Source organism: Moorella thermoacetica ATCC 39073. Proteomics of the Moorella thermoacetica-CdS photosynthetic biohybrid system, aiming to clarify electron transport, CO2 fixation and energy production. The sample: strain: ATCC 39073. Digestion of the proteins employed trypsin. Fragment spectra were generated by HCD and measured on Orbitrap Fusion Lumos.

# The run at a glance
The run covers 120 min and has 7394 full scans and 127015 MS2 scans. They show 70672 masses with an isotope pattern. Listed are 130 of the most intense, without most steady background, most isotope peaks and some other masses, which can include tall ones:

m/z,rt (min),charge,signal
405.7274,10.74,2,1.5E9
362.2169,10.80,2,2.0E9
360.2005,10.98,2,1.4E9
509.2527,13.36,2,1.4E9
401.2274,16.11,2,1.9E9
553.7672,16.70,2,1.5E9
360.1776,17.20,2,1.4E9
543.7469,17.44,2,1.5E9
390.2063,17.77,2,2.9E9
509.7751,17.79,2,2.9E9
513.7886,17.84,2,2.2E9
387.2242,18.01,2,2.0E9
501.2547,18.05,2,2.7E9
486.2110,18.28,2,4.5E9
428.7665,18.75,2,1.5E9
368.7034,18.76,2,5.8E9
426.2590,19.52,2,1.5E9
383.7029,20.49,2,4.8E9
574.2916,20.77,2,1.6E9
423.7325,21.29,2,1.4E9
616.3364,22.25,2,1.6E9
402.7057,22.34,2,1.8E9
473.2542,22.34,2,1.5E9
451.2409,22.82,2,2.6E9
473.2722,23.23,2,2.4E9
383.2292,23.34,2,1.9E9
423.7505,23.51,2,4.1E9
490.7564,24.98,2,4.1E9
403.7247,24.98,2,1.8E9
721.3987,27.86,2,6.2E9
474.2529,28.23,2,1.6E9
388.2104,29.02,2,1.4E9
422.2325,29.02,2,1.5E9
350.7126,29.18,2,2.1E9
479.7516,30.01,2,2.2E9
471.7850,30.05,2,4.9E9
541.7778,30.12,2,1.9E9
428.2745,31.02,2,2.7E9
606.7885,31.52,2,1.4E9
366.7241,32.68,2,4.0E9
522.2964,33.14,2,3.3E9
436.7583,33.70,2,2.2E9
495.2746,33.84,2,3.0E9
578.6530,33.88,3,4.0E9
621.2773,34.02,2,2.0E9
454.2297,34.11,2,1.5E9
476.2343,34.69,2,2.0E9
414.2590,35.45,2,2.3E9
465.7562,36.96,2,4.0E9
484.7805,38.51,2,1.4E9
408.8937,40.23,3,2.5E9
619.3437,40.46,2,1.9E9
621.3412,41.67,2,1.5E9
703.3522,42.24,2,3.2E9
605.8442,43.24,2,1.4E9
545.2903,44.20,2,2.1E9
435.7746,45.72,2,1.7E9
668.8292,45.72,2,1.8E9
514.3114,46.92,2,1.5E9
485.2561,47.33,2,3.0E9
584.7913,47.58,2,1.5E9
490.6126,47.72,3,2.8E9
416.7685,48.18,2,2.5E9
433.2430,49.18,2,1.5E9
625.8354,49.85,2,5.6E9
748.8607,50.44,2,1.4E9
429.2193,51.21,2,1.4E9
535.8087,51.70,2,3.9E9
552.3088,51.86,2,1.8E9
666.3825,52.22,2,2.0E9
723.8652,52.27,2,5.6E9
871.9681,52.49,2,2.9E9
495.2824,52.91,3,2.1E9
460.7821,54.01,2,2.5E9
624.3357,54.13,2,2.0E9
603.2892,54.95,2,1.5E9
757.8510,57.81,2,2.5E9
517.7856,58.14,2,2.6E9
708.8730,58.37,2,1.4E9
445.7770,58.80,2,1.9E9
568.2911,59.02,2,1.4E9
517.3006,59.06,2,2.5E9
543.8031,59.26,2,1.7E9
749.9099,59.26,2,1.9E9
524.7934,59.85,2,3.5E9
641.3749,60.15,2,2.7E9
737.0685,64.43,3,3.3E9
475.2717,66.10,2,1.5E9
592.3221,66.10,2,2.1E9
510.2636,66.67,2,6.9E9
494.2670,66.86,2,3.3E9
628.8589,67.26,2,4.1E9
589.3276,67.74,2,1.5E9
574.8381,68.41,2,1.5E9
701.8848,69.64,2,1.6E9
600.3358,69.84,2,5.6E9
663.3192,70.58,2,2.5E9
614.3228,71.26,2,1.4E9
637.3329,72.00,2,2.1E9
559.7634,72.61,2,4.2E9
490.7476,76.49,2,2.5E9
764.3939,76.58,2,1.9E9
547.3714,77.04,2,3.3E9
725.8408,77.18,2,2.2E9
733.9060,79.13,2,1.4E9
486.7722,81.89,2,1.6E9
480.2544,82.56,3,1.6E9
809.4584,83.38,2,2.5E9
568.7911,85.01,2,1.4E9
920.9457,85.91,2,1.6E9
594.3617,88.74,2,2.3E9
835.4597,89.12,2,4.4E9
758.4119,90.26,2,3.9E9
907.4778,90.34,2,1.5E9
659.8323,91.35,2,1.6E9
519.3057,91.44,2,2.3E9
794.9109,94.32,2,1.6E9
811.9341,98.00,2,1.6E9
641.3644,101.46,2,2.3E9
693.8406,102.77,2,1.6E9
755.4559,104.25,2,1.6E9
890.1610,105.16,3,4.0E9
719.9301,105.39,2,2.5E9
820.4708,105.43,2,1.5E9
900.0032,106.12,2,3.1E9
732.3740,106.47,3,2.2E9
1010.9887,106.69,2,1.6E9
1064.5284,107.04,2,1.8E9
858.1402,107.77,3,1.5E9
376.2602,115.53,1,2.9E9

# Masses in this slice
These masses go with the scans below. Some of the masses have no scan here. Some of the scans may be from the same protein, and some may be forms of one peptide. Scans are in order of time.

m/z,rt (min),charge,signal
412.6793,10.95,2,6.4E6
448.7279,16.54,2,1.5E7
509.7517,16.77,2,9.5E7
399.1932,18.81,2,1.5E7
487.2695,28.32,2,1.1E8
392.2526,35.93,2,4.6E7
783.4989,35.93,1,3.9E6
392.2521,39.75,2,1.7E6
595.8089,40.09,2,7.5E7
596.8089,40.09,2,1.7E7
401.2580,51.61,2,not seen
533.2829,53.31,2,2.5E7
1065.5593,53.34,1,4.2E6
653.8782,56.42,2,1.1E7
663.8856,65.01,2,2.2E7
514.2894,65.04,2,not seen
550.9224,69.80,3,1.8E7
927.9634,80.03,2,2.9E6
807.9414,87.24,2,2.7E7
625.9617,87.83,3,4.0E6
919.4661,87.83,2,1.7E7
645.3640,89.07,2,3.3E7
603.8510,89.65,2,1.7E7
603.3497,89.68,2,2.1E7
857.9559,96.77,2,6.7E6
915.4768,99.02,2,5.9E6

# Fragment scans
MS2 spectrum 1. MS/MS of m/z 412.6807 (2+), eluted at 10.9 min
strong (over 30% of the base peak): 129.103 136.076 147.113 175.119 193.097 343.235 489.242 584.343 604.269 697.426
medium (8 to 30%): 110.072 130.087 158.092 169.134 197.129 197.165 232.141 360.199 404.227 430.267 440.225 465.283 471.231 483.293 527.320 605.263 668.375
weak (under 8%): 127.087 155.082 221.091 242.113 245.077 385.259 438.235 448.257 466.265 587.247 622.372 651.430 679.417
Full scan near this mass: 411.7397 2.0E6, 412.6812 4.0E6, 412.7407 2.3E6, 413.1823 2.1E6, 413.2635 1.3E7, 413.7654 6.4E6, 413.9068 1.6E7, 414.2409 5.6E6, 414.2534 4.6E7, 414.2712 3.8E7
First choice: GYDEQGR (secure, 99%)
Protein: Copper amine oxidase-like protein (Moth_2083, Q2RGR3)
Explained peaks: 175.119 = y1, 232.141 = y2, 360.199 = y3, 489.242 = y4, 604.269 = y5, 221.091 = b2, 158.092 = y1-NH3, 471.231 = y4-H2O, 587.247 = y5-NH3, 193.097 = a2, 245.077 = internal DE, 136.076 = imm(Y)
Further peaks fit a co-eluting peptide: KLGPSPVK (2+), giving 147.113 = y1, 343.235 = y3, 430.267 = y4, 483.293 = b5, 527.320 = y5, 584.343 = y6, 679.417 = b7, 697.426 = y7

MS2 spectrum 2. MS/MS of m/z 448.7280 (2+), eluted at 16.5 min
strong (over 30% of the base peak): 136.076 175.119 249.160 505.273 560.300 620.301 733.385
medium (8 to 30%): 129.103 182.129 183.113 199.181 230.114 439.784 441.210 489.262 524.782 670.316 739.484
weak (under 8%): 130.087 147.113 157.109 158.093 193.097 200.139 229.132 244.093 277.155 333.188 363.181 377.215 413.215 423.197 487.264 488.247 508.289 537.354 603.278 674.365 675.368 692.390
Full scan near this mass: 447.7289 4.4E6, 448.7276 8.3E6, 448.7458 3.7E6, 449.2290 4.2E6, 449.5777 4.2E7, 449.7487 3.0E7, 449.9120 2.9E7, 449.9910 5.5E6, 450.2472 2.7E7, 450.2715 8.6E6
First choice: YLDQTTR (secure, 99%)
Protein: Copper amine oxidase-like protein (Moth_2083, Q2RGR3)
Explained peaks: 175.119 = y1, 377.215 = y3, 505.273 = y4, 620.301 = y5, 733.385 = y6, 277.155 = b2, 157.109 = y1-H2O, 158.093 = y1-NH3, 487.264 = y4-H2O, 488.247 = y4-NH3, 603.278 = b5-H2O, 249.160 = a2, 230.114 = internal QT, 244.093 = internal DQ, 136.076 = imm(Y)

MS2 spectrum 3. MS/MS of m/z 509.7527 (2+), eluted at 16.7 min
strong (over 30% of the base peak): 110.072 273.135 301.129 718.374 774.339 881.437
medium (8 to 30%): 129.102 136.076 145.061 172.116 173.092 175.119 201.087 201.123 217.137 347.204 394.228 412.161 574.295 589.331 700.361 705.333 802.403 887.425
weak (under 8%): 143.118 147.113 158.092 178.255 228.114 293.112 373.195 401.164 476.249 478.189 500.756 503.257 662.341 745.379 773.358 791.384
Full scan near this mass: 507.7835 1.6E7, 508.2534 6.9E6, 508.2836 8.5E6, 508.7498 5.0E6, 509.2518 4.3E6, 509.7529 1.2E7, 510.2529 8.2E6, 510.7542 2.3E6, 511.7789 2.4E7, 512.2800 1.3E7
First choice: HYELETAR (secure, 99%)
Protein: Copper amine oxidase-like protein (Moth_2083, Q2RGR3)
Explained peaks: 175.119 = y1, 347.204 = y3, 476.249 = y4, 589.331 = y5, 718.374 = y6, 881.437 = y7, 301.129 = b2, 158.092 = y1-NH3, 700.361 = y6-H2O, 412.161 = b3-H2O, 273.135 = a2, 173.092 = internal TA, 293.112 = internal YE, 110.072 = imm(H), 136.076 = imm(Y)

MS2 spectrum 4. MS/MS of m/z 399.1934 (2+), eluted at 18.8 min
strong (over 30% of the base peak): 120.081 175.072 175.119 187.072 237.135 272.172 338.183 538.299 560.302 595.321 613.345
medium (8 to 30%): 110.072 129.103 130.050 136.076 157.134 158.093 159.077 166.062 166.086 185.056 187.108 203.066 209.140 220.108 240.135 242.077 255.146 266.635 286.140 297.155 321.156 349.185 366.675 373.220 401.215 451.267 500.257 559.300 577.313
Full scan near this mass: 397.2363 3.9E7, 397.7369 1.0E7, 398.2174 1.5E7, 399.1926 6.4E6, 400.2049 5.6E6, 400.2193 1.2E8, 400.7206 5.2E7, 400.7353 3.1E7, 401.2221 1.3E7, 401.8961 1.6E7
First choice: DSGSLYR (secure, 99%)
Protein: Copper amine oxidase-like protein (Moth_2083, Q2RGR3)
Explained peaks: 175.119 = y1, 338.183 = y2, 451.267 = y3, 538.299 = y4, 595.321 = y5, 203.066 = b2, 158.093 = y1-NH3, 321.156 = y2-NH3, 577.313 = y5-H2O, 185.056 = b2-H2O, 242.077 = b3-H2O, 175.072 = a2, 136.076 = imm(Y)

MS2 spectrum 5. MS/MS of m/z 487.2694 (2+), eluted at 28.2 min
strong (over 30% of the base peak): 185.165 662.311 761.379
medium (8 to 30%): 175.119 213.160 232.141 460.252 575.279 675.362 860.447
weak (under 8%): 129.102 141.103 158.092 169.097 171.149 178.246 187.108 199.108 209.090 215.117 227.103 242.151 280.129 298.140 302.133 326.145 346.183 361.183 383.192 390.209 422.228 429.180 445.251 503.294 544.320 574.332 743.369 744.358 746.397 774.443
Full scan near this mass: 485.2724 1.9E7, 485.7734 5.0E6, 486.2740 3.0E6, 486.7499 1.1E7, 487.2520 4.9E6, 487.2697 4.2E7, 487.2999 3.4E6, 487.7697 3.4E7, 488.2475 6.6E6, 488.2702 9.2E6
First choice: IVVSDVEGR (favoured, 65%); or LVVSDVEGR (outside chance, 35%)
Mass alone cannot separate the I and L versions.
Protein: Copper amine oxidase-like protein (Moth_2083, Q2RGR3)
Explained peaks under the best match: 175.119 = y1, 232.141 = y2, 361.183 = y3, 460.252 = y4, 575.279 = y5, 662.311 = y6, 761.379 = y7, 860.447 = y8, 213.160 = b2, 158.092 = y1-NH3, 743.369 = y7-H2O, 744.358 = y7-NH3, 185.165 = a2, 169.097 = internal VS-H2O, 187.108 = internal VS, 302.133 = internal VSD
Further peaks fit a co-eluting peptide: EASLALGASR (2+), giving 390.209 = y4, 503.294 = y5, 574.332 = y6, 774.443 = y8

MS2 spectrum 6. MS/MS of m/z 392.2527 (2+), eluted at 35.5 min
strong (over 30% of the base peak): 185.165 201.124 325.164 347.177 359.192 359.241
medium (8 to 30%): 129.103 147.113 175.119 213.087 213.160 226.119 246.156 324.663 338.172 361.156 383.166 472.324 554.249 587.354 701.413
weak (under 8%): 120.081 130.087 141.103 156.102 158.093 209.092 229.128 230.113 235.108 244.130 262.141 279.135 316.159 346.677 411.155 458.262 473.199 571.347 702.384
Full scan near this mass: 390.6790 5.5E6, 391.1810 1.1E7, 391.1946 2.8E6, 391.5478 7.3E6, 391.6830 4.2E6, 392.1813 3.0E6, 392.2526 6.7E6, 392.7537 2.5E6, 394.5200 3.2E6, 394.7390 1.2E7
First choice: LVLVPDK (secure, 99%)
Protein: Copper amine oxidase-like protein (Moth_2083, Q2RGR3)
Explained peaks: 147.113 = y1, 262.141 = y2, 359.192 = y3, 458.262 = y4, 571.347 = y5, 213.160 = b2, 129.103 = y1-H2O, 130.087 = y1-NH3, 244.130 = y2-H2O, 185.165 = a2

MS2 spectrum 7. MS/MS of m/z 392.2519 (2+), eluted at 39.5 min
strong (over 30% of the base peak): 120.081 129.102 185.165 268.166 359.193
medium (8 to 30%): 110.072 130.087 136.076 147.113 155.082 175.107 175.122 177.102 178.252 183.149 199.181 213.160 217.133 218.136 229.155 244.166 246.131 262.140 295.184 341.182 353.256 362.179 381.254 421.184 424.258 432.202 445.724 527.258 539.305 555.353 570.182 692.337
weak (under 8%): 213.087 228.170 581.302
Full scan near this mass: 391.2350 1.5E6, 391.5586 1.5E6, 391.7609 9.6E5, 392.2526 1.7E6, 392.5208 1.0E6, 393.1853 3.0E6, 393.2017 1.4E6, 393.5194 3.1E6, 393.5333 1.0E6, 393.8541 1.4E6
Same precursor as scan 6, but 4 min later. Shared peaks include that scan's b2, y1, y2 and y3.
First choice: LVLVPDK (secure, 98%)
Protein: Copper amine oxidase-like protein (Moth_2083, Q2RGR3)
Explained peaks: 147.113 = y1, 262.140 = y2, 359.193 = y3, 213.160 = b2, 129.102 = y1-H2O, 130.087 = y1-NH3, 341.182 = y3-H2O, 185.165 = a2

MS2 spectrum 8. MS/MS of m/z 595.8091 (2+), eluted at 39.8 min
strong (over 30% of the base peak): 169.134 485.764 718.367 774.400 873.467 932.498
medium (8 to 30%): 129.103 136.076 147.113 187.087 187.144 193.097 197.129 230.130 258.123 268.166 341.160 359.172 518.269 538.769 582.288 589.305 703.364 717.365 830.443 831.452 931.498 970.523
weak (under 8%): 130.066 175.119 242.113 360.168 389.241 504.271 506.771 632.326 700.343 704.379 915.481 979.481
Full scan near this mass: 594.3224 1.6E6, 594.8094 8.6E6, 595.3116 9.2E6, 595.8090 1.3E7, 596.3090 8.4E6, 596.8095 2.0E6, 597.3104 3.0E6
First choice: GYPVAAQDLEK (secure, 99%)
Protein: Copper amine oxidase-like protein (Moth_2083, Q2RGR3)
Explained peaks: 147.113 = y1, 389.241 = y3, 504.271 = y4, 632.326 = y5, 703.364 = y6, 774.400 = y7, 873.467 = y8, 970.523 = y9, 485.764 = y9^2+, 129.103 = y1-H2O, 193.097 = a2, 268.166 = internal PVA, 582.288 = internal PVAAQD, 136.076 = imm(Y)
Further peaks fit a co-eluting peptide: AWTIQAGTNAR (2+), giving 175.119 = y1, 258.123 = b2, 359.172 = b3, 518.269 = y5, 589.305 = y6, 717.365 = y7, 830.443 = y8, 931.498 = y9

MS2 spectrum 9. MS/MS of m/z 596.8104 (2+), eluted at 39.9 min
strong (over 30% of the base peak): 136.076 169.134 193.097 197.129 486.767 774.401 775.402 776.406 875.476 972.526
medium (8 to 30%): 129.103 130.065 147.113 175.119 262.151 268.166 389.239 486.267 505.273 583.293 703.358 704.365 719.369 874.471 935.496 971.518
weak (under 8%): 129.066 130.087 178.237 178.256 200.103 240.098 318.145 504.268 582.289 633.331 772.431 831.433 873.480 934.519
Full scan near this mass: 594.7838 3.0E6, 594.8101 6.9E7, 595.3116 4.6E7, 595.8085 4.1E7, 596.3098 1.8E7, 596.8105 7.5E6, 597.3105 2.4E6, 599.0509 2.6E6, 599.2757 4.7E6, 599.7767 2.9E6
First choice: GYPVAAQDLEK at M+2 (probable, 95%)
Protein: Copper amine oxidase-like protein (Moth_2083, Q2RGR3)
Explained peaks: 147.113 = y1, 389.239 = y3, 504.268 = y4, 703.358 = y6, 774.401 = y7, 873.480 = y8, 318.145 = b3, 129.103 = y1-H2O, 130.087 = y1-NH3, 193.097 = a2, 268.166 = internal PVA, 582.289 = internal PVAAQD, 136.076 = imm(Y), 505.273 = y4 M+1, 583.293 = internal PVAAQD M+1, 704.365 = y6 M+1, 775.402 = y7 M+1, 776.406 = y7 M+2

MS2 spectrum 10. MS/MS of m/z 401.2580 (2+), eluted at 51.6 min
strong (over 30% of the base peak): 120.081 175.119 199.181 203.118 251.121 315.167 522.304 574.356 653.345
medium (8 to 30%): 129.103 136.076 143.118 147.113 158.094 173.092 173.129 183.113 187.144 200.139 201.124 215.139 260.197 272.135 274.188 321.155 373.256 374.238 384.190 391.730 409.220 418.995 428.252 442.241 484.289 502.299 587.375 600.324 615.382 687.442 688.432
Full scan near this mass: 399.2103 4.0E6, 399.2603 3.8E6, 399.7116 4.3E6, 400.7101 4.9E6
First choice: LTIVDLK (uncertain, 60%)
Protein: Copper amine oxidase-like protein (Moth_2083, Q2RGR3), if the peptide is right
Explained peaks: 147.113 = y1, 260.197 = y2, 587.375 = y5, 215.139 = b2, 129.103 = y1-H2O, 187.144 = a2

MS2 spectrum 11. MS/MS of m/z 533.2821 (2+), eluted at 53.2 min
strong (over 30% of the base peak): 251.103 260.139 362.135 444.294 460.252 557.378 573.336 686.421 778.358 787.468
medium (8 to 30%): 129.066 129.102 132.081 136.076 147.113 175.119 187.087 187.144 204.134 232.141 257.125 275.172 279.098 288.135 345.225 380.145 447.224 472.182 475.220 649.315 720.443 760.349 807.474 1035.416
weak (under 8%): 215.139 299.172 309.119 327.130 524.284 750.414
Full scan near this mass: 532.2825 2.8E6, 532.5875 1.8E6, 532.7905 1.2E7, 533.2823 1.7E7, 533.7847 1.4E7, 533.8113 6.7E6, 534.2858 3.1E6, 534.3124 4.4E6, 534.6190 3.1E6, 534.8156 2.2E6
First choice: DYTLLGQAGK (secure, 99%)
Protein: Copper amine oxidase-like protein (Moth_2083, Q2RGR3)
Explained peaks: 147.113 = y1, 204.134 = y2, 275.172 = y3, 460.252 = y5, 573.336 = y6, 686.421 = y7, 787.468 = y8, 279.098 = b2, 380.145 = b3, 129.102 = y1-H2O, 362.135 = b3-H2O, 475.220 = b4-H2O, 251.103 = a2, 129.066 = internal AG, 187.144 = internal TL-CO, 215.139 = internal TL, 257.125 = internal GQA, 299.172 = internal LGQ, 136.076 = imm(Y)

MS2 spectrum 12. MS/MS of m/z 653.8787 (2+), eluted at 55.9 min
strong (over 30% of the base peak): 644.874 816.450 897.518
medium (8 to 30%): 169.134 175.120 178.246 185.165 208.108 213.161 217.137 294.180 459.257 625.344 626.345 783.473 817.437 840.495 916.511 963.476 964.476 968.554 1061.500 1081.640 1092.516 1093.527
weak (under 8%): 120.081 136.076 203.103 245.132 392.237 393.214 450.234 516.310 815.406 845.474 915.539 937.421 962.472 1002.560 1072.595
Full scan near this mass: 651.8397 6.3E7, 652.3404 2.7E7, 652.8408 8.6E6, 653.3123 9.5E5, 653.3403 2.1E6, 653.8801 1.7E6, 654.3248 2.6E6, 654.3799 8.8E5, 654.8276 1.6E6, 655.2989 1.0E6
First choice: QPLAGGPAVELVR (secure, 99%)
Protein: Copper amine oxidase-like protein (Moth_2083, Q2RGR3)
Explained peaks: 175.120 = y1, 516.310 = y4, 783.473 = y7, 392.237 = y7^2+, 840.495 = y8, 897.518 = y9, 968.554 = y10, 1081.640 = y11, 208.108 = b2-H2O, 393.214 = b4-NH3, 450.234 = b5-NH3, 644.874 = p-H2O^2+, 185.165 = internal LV-CO, 213.161 = internal LV

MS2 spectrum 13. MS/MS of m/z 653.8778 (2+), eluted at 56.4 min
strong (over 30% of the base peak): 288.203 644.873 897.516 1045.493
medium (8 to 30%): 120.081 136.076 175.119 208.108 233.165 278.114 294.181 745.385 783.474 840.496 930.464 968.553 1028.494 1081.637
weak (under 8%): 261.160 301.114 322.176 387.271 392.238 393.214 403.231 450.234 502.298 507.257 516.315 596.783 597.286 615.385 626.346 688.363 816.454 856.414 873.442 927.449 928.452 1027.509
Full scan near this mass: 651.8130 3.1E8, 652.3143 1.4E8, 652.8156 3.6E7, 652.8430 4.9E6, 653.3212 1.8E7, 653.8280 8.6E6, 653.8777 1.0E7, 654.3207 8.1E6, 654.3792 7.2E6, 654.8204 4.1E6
The same precursor as scan 12 and at about the same time. Recurring here: that scan's y1, y4, y7, y7^2+, y8, y9, y10 and y11.
First choice: QPLAGGPAVELVR (secure, 99%)
Protein: Copper amine oxidase-like protein (Moth_2083, Q2RGR3)
Explained peaks: 175.119 = y1, 387.271 = y3, 516.315 = y4, 615.385 = y5, 783.474 = y7, 392.238 = y7^2+, 840.496 = y8, 897.516 = y9, 968.553 = y10, 1081.637 = y11, 208.108 = b2-H2O, 322.176 = b3-NH3, 393.214 = b4-NH3, 450.234 = b5-NH3, 507.257 = b6-NH3, 644.873 = p-H2O^2+

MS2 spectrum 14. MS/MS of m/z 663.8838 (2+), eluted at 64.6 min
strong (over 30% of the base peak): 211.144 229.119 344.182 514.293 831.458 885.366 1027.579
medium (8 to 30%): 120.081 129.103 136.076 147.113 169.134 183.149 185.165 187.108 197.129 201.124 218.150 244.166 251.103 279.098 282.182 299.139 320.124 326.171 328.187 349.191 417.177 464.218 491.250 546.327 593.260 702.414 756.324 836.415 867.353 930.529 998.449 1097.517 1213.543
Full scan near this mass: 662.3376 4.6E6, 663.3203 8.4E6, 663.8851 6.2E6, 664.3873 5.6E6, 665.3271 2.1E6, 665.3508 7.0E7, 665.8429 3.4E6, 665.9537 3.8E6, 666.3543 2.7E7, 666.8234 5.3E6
First choice: VSLPVEGVTALNK (secure, 99%)
Protein: Copper amine oxidase-like protein (Moth_2083, Q2RGR3)
Explained peaks: 147.113 = y1, 546.327 = y5, 702.414 = y7, 831.458 = y8, 930.529 = y9, 1027.579 = y10, 514.293 = y10^2+, 187.108 = b2, 129.103 = y1-H2O, 282.182 = b3-H2O, 326.171 = internal PVE
Further peaks fit a co-eluting peptide: IDVIEYEDMAK (2+), giving 218.150 = y2, 229.119 = b2, 328.187 = b3, 349.191 = y3, 464.218 = y4, 593.260 = y5, 756.324 = y6, 885.366 = y7, 998.449 = y8, 1097.517 = y9

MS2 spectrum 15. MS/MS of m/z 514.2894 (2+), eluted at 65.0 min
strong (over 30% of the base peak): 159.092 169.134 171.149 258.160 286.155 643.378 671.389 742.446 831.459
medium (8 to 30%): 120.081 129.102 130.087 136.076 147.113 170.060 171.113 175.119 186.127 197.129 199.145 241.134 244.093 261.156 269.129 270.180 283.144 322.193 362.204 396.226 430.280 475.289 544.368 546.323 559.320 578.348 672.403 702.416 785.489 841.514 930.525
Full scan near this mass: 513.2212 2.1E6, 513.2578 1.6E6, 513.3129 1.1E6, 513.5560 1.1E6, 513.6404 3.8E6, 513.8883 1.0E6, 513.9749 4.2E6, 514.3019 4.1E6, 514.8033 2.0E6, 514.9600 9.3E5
Compared with scan 14, this peptide measures about 299.19 Da lighter. Recurring here: scan 14's y1, y5, y7, y8 and y9.
First choice: PVEGVTALNK (probable, 90%)
Protein: Copper amine oxidase-like protein (Moth_2083, Q2RGR3)
Explained peaks: 147.113 = y1, 261.156 = y2, 546.323 = y5, 702.416 = y7, 831.459 = y8, 930.525 = y9, 197.129 = b2, 129.102 = y1-H2O, 130.087 = y1-NH3, 169.134 = a2

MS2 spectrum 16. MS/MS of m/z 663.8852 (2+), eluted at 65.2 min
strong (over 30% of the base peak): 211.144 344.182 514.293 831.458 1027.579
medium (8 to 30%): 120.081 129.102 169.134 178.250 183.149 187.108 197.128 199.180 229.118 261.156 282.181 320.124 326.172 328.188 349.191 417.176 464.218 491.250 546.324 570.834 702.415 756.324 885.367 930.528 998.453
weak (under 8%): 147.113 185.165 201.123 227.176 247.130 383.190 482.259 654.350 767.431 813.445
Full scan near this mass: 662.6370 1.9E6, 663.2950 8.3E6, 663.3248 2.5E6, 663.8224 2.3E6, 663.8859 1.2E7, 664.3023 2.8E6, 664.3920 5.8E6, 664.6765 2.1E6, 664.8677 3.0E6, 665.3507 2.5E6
Same precursor as scan 14. Recurring here: scan 14's b2, y1, y5, y7, y8, y9, y10 and y10^2+.
First choice: VSLPVEGVTALNK (secure, 99%)
Protein: Copper amine oxidase-like protein (Moth_2083, Q2RGR3)
Explained peaks: 147.113 = y1, 261.156 = y2, 546.324 = y5, 702.415 = y7, 831.458 = y8, 930.528 = y9, 1027.579 = y10, 514.293 = y10^2+, 570.834 = y11^2+, 187.108 = b2, 129.102 = y1-H2O, 813.445 = y8-H2O, 282.181 = b3-H2O, 326.172 = internal PVE, 383.190 = internal PVEG, 482.259 = internal PVEGV
Further peaks fit a co-eluting peptide: IDVIEYEDMAK (2+), giving 229.118 = b2, 328.188 = b3, 349.191 = y3, 464.218 = y4, 756.324 = y6, 885.367 = y7, 998.453 = y8

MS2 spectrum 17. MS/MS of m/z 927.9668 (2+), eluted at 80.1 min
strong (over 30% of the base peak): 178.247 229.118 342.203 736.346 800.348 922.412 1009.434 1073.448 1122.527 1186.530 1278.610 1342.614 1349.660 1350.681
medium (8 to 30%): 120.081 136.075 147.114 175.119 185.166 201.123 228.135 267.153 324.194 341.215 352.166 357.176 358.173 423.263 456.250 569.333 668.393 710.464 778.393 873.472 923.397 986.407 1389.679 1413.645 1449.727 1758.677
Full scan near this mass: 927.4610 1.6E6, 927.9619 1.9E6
First choice: EVIVAGVISGEPSMYM[Oxidation]R at M+1 (uncertain, 50%); or EVIVAGVISGEPSM[Oxidation]YMR at M+1 (uncertain, 50%)
Positional isomers that this scan does not fully resolve.
Protein: Copper amine oxidase-like protein (Moth_2083, Q2RGR3)
Explained peaks under the best match: 175.119 = y1, 800.348 = y6, 986.407 = y8, 1073.448 = y9, 1186.530 = y10, 1342.614 = y12, 1413.645 = y13, 229.118 = b2, 342.203 = b3, 569.333 = b6, 668.393 = b7, 736.346 = y6-CH4SO, 922.412 = y8-CH4SO, 1122.527 = y10-CH4SO, 1278.610 = y12-CH4SO, 1349.660 = y13-CH4SO, 324.194 = b3-H2O, 423.263 = b4-H2O, 201.123 = a2, 228.135 = internal VAG, 136.075 = imm(Y)

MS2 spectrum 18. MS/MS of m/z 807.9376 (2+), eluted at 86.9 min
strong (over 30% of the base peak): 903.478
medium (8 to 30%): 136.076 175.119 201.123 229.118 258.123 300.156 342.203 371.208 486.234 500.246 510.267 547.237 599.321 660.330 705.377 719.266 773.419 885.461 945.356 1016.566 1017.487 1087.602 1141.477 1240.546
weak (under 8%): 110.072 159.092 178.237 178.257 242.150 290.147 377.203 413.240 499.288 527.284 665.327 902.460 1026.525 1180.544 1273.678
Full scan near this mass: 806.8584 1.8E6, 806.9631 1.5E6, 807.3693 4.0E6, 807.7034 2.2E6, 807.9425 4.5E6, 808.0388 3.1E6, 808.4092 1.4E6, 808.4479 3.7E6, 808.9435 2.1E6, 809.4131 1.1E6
First choice: VEIWAIPTGTGITEK (secure, 99%)
Protein: Copper amine oxidase-like protein (Moth_2083, Q2RGR3)
Explained peaks: 377.203 = y3, 705.377 = y7, 903.478 = y9, 1016.566 = y10, 1087.602 = y11, 1273.678 = y12, 229.118 = b2, 342.203 = b3, 599.321 = b5, 885.461 = y9-H2O, 510.267 = b4-H2O, 201.123 = a2, 258.123 = internal WA, 371.208 = internal IWA, 527.284 = internal PTGTGI, 159.092 = imm(W)

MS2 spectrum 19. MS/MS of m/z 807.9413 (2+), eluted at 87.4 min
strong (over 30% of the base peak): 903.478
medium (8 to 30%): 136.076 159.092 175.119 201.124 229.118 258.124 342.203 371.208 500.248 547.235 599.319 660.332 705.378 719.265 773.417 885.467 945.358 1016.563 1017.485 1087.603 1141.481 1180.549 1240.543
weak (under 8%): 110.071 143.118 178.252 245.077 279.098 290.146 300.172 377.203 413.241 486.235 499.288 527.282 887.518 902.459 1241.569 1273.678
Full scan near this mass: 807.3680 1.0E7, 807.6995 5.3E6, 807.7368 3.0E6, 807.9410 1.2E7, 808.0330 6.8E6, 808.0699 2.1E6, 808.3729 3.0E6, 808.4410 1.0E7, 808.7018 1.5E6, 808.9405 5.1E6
The same precursor as scan 18 and at about the same time. Recurring here: that scan's b3, b5, y3, y7, y9, y10, y11 and y12.
First choice: VEIWAIPTGTGITEK (secure, 99%)
Protein: Copper amine oxidase-like protein (Moth_2083, Q2RGR3)
Explained peaks: 377.203 = y3, 705.378 = y7, 903.478 = y9, 1016.563 = y10, 1087.603 = y11, 1273.678 = y12, 229.118 = b2, 342.203 = b3, 599.319 = b5, 885.467 = y9-H2O, 201.124 = a2, 258.124 = internal WA, 300.172 = internal IW, 371.208 = internal IWA, 500.248 = internal EIWA, 527.282 = internal PTGTGI, 159.092 = imm(W)

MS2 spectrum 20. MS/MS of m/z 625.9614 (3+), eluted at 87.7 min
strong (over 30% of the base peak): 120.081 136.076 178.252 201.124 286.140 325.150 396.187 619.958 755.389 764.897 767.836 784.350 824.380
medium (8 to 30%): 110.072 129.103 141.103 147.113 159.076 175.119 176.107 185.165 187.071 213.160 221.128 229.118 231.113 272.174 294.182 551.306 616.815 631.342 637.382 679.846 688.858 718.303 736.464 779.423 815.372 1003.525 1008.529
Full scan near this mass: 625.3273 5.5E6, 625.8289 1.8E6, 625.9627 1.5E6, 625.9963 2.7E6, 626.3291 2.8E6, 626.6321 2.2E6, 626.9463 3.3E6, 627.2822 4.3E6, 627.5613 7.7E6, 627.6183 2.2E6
First choice: EVIVAGVISGEPSMYMR plus a calcium ion in place of two protons (+37.947 Da), site not determined (outside chance, 25%)
Protein: Copper amine oxidase-like protein (Moth_2083, Q2RGR3), if the peptide is right
Explained peaks: 175.119 = y1, 784.350 = y6, 718.303 = y13^2+, 767.836 = y14^2+, 824.380 = y15^2+, 229.118 = b2, 815.372 = y15-H2O^2+, 201.124 = a2, 619.958 = p-H2O^3+, 136.076 = imm(Y)

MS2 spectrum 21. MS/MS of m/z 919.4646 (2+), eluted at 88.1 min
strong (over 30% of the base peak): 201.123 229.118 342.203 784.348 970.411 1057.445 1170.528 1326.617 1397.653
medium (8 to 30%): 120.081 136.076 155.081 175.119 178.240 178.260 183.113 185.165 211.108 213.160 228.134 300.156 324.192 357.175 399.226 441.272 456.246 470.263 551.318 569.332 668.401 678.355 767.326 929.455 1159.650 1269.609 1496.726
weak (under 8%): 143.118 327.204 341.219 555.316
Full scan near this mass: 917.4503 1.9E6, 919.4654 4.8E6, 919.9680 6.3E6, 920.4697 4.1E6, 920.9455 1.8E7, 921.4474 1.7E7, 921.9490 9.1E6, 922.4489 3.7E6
First choice: EVIVAGVISGEPSMYMR (secure, 99%)
Protein: Copper amine oxidase-like protein (Moth_2083, Q2RGR3)
Explained peaks: 175.119 = y1, 784.348 = y6, 970.411 = y8, 1057.445 = y9, 1170.528 = y10, 1269.609 = y11, 1326.617 = y12, 1397.653 = y13, 1496.726 = y14, 229.118 = b2, 342.203 = b3, 441.272 = b4, 569.332 = b6, 668.401 = b7, 767.326 = y6-NH3, 211.108 = b2-H2O, 324.192 = b3-H2O, 551.318 = b6-H2O, 201.123 = a2, 185.165 = internal VI-CO, 213.160 = internal VI, 228.134 = internal VAG, 327.204 = internal VAGV, 341.219 = internal IVAG, 136.076 = imm(Y)

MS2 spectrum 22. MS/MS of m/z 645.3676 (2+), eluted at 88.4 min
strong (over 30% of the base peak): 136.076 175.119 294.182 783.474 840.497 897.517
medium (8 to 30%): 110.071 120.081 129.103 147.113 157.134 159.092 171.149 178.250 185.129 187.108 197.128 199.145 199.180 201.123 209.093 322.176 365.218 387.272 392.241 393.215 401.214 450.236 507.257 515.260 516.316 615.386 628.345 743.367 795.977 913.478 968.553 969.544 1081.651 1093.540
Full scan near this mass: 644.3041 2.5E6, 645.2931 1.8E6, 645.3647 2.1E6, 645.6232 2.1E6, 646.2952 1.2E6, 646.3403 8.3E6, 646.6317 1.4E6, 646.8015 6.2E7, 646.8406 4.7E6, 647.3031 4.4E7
Against scan 13, the neutral mass is about 17.02 Da lighter. Recurring here: that scan's y3, y4, y5, y7, y7^2+, y8, y9 and y10.
First choice: [Gln->pyro-Glu]-QPLAGGPAVELVR (secure, 99%)
Protein: Copper amine oxidase-like protein (Moth_2083, Q2RGR3)
Explained peaks: 175.119 = y1, 387.272 = y3, 516.316 = y4, 615.386 = y5, 783.474 = y7, 392.241 = y7^2+, 840.497 = y8, 897.517 = y9, 968.553 = y10, 209.093 = b2, 322.176 = b3, 393.215 = b4, 450.236 = b5, 507.257 = b6, 294.182 = a3, 365.218 = a4, 157.134 = internal LA-CO, 185.129 = internal LA
Further peaks fit a co-eluting peptide: M[Oxidation]HGYQGWFGLDINPER (3+), giving 401.214 = y3, 515.260 = y4, 628.345 = y5, 743.367 = y6, 913.478 = y8

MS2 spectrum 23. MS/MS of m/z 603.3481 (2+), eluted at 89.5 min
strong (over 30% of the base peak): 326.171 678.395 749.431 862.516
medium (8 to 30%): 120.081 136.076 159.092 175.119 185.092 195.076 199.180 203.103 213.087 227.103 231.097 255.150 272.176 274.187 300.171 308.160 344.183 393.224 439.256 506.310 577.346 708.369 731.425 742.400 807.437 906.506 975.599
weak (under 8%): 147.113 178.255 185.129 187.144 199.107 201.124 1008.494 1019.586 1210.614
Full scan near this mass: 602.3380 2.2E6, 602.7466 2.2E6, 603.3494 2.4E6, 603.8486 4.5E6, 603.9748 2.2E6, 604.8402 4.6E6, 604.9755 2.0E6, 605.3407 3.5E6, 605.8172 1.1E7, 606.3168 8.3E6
First choice: ETILATALFAR (secure, 99%)
Protein: Copper amine oxidase-like protein (Moth_2083, Q2RGR3)
Explained peaks: 175.119 = y1, 393.224 = y3, 506.310 = y4, 577.346 = y5, 678.395 = y6, 749.431 = y7, 862.516 = y8, 975.599 = y9, 231.097 = b2, 344.183 = b3, 731.425 = y7-H2O, 213.087 = b2-H2O, 326.171 = b3-H2O, 439.256 = b4-H2O, 203.103 = a2, 185.129 = internal LA, 120.081 = imm(F)
Further peaks fit a co-eluting peptide: WLVVQEYLR (2+), giving 300.171 = b2, 708.369 = y5, 807.437 = y6, 906.506 = y7, 1019.586 = y8

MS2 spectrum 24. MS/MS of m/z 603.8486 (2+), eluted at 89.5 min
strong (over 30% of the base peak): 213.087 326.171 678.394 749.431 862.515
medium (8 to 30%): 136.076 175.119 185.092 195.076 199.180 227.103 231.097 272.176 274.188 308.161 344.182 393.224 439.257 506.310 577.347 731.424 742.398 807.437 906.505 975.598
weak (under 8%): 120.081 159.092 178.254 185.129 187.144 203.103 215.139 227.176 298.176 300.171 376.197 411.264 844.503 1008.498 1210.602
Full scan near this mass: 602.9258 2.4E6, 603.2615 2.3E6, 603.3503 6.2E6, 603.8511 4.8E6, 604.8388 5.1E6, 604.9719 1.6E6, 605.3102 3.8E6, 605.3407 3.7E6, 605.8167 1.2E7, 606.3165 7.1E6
First choice: ETILATALFAR at M+1 (secure, 99%)
Protein: Copper amine oxidase-like protein (Moth_2083, Q2RGR3)
Explained peaks: 175.119 = y1, 393.224 = y3, 506.310 = y4, 577.347 = y5, 678.394 = y6, 749.431 = y7, 862.515 = y8, 975.598 = y9, 231.097 = b2, 344.182 = b3, 376.197 = y3-NH3, 731.424 = y7-H2O, 844.503 = y8-H2O, 213.087 = b2-H2O, 326.171 = b3-H2O, 439.257 = b4-H2O, 203.103 = a2, 185.129 = internal LA, 187.144 = internal TI-CO, 199.180 = internal IL-CO, 215.139 = internal TI, 227.176 = internal IL, 120.081 = imm(F)

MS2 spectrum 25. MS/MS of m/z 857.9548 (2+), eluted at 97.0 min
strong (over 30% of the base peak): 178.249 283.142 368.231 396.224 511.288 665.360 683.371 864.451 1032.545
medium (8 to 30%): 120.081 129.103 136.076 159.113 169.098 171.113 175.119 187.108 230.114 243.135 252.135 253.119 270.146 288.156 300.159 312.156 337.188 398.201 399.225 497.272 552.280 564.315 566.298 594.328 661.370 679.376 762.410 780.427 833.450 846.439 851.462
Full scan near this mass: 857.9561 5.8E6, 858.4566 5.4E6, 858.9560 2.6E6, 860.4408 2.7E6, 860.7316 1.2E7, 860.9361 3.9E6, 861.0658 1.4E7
First choice: SVTPAGGIPAPATQLTSF (probable, 90%)
Protein: Copper amine oxidase-like protein (Moth_2083, Q2RGR3)
Explained peaks: 253.119 = y2, 864.451 = y8, 1032.545 = y10, 187.108 = b2, 288.156 = b3, 683.371 = b8, 780.427 = b9, 851.462 = b10, 846.439 = y8-H2O, 169.098 = b2-H2O, 270.146 = b3-H2O, 552.280 = b7-H2O, 665.360 = b8-H2O, 762.410 = b9-H2O, 833.450 = b10-H2O, 159.113 = a2, 171.113 = internal GI, 230.114 = internal TQ, 283.142 = internal PAGG, 337.188 = internal PAPA, 396.224 = internal PAGGI, 511.288 = internal PATQL, 566.298 = internal PAPATQ, 120.081 = imm(F)

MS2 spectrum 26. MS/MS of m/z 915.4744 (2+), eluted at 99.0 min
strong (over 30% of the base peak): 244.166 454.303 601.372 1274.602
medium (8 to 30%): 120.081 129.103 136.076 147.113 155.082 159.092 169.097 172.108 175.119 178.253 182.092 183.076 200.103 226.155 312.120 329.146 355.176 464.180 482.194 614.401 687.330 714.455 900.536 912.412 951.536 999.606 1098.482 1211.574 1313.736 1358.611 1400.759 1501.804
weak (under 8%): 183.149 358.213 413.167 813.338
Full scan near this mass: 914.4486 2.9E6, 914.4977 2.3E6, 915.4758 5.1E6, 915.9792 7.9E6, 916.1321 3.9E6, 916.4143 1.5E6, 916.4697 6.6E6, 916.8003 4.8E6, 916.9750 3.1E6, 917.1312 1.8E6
First choice: QAETSGEQVWIFPIPK (secure, 99%)
Protein: Copper amine oxidase-like protein (Moth_2083, Q2RGR3)
Explained peaks: 147.113 = y1, 244.166 = y2, 454.303 = y4, 601.372 = y5, 714.455 = y6, 900.536 = y7, 999.606 = y8, 1313.736 = y11, 1400.759 = y12, 1501.804 = y13, 200.103 = b2, 329.146 = b3, 129.103 = y1-H2O, 226.155 = y2-H2O, 182.092 = b2-H2O, 183.076 = b2-NH3, 312.120 = b3-NH3, 413.167 = b4-NH3, 813.338 = b8-H2O, 912.412 = b9-H2O, 1098.482 = b10-H2O, 1211.574 = b11-H2O, 172.108 = a2, 358.213 = internal IFP, 120.081 = imm(F), 159.092 = imm(W)

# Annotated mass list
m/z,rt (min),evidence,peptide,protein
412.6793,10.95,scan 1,GYDEQGR,Copper amine oxidase-like protein (Q2RGR3)
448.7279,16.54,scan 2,YLDQTTR,Copper amine oxidase-like protein (Q2RGR3)
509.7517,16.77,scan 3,HYELETAR,Copper amine oxidase-like protein (Q2RGR3)
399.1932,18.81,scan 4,DSGSLYR,Copper amine oxidase-like protein (Q2RGR3)
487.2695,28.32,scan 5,IVVSDVEGR (I or L uncertain),Copper amine oxidase-like protein (Q2RGR3)
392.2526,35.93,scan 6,LVLVPDK,Copper amine oxidase-like protein (Q2RGR3)
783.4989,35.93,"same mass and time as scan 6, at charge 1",LVLVPDK,Copper amine oxidase-like protein (Q2RGR3)
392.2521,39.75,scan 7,LVLVPDK,Copper amine oxidase-like protein (Q2RGR3)
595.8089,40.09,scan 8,GYPVAAQDLEK,Copper amine oxidase-like protein (Q2RGR3)
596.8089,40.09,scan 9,GYPVAAQDLEK at M+2,Copper amine oxidase-like protein (Q2RGR3)
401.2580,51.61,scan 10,LTIVDLK (uncertain),"Copper amine oxidase-like protein (Q2RGR3), if the peptide is right"
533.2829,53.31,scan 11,DYTLLGQAGK,Copper amine oxidase-like protein (Q2RGR3)
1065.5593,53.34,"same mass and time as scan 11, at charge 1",DYTLLGQAGK,Copper amine oxidase-like protein (Q2RGR3)
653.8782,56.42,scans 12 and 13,QPLAGGPAVELVR,Copper amine oxidase-like protein (Q2RGR3)
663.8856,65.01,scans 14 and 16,VSLPVEGVTALNK,Copper amine oxidase-like protein (Q2RGR3)
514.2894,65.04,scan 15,PVEGVTALNK,Copper amine oxidase-like protein (Q2RGR3)
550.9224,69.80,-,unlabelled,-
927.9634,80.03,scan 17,EVIVAGVISGEPSMYM[Oxidation]R at M+1 (site uncertain),Copper amine oxidase-like protein (Q2RGR3)
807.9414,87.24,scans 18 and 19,VEIWAIPTGTGITEK,Copper amine oxidase-like protein (Q2RGR3)
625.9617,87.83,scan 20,EVIVAGVISGEPSMYMR + a calcium ion in place of two protons (+37.947 Da) (site open) (only a guess),"Copper amine oxidase-like protein (Q2RGR3), if the peptide is right"
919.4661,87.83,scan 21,EVIVAGVISGEPSMYMR,Copper amine oxidase-like protein (Q2RGR3)
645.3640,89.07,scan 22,[Gln->pyro-Glu]-QPLAGGPAVELVR,Copper amine oxidase-like protein (Q2RGR3)
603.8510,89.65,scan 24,ETILATALFAR at M+1,Copper amine oxidase-like protein (Q2RGR3)
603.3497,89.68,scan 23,ETILATALFAR,Copper amine oxidase-like protein (Q2RGR3)
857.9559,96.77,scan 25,SVTPAGGIPAPATQLTSF,Copper amine oxidase-like protein (Q2RGR3)
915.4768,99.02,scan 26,QAETSGEQVWIFPIPK,Copper amine oxidase-like protein (Q2RGR3)

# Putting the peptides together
- Scans 1, 2, 3, 4, 5, 6, 7, 8, 9, 11, 12, 13, 14, 15, 16, 17, 18, 19, 21, 22, 23, 24, 25 and 26: 16 peptides of Copper amine oxidase-like protein (Moth_2083, Q2RGR3). These scans cover residues 531-550, 571-577, 582-598, 601-618, 623-639, 647-664, 681-739 and 744-756 of its 763 residues. Scans 10 and 20 may belong here too.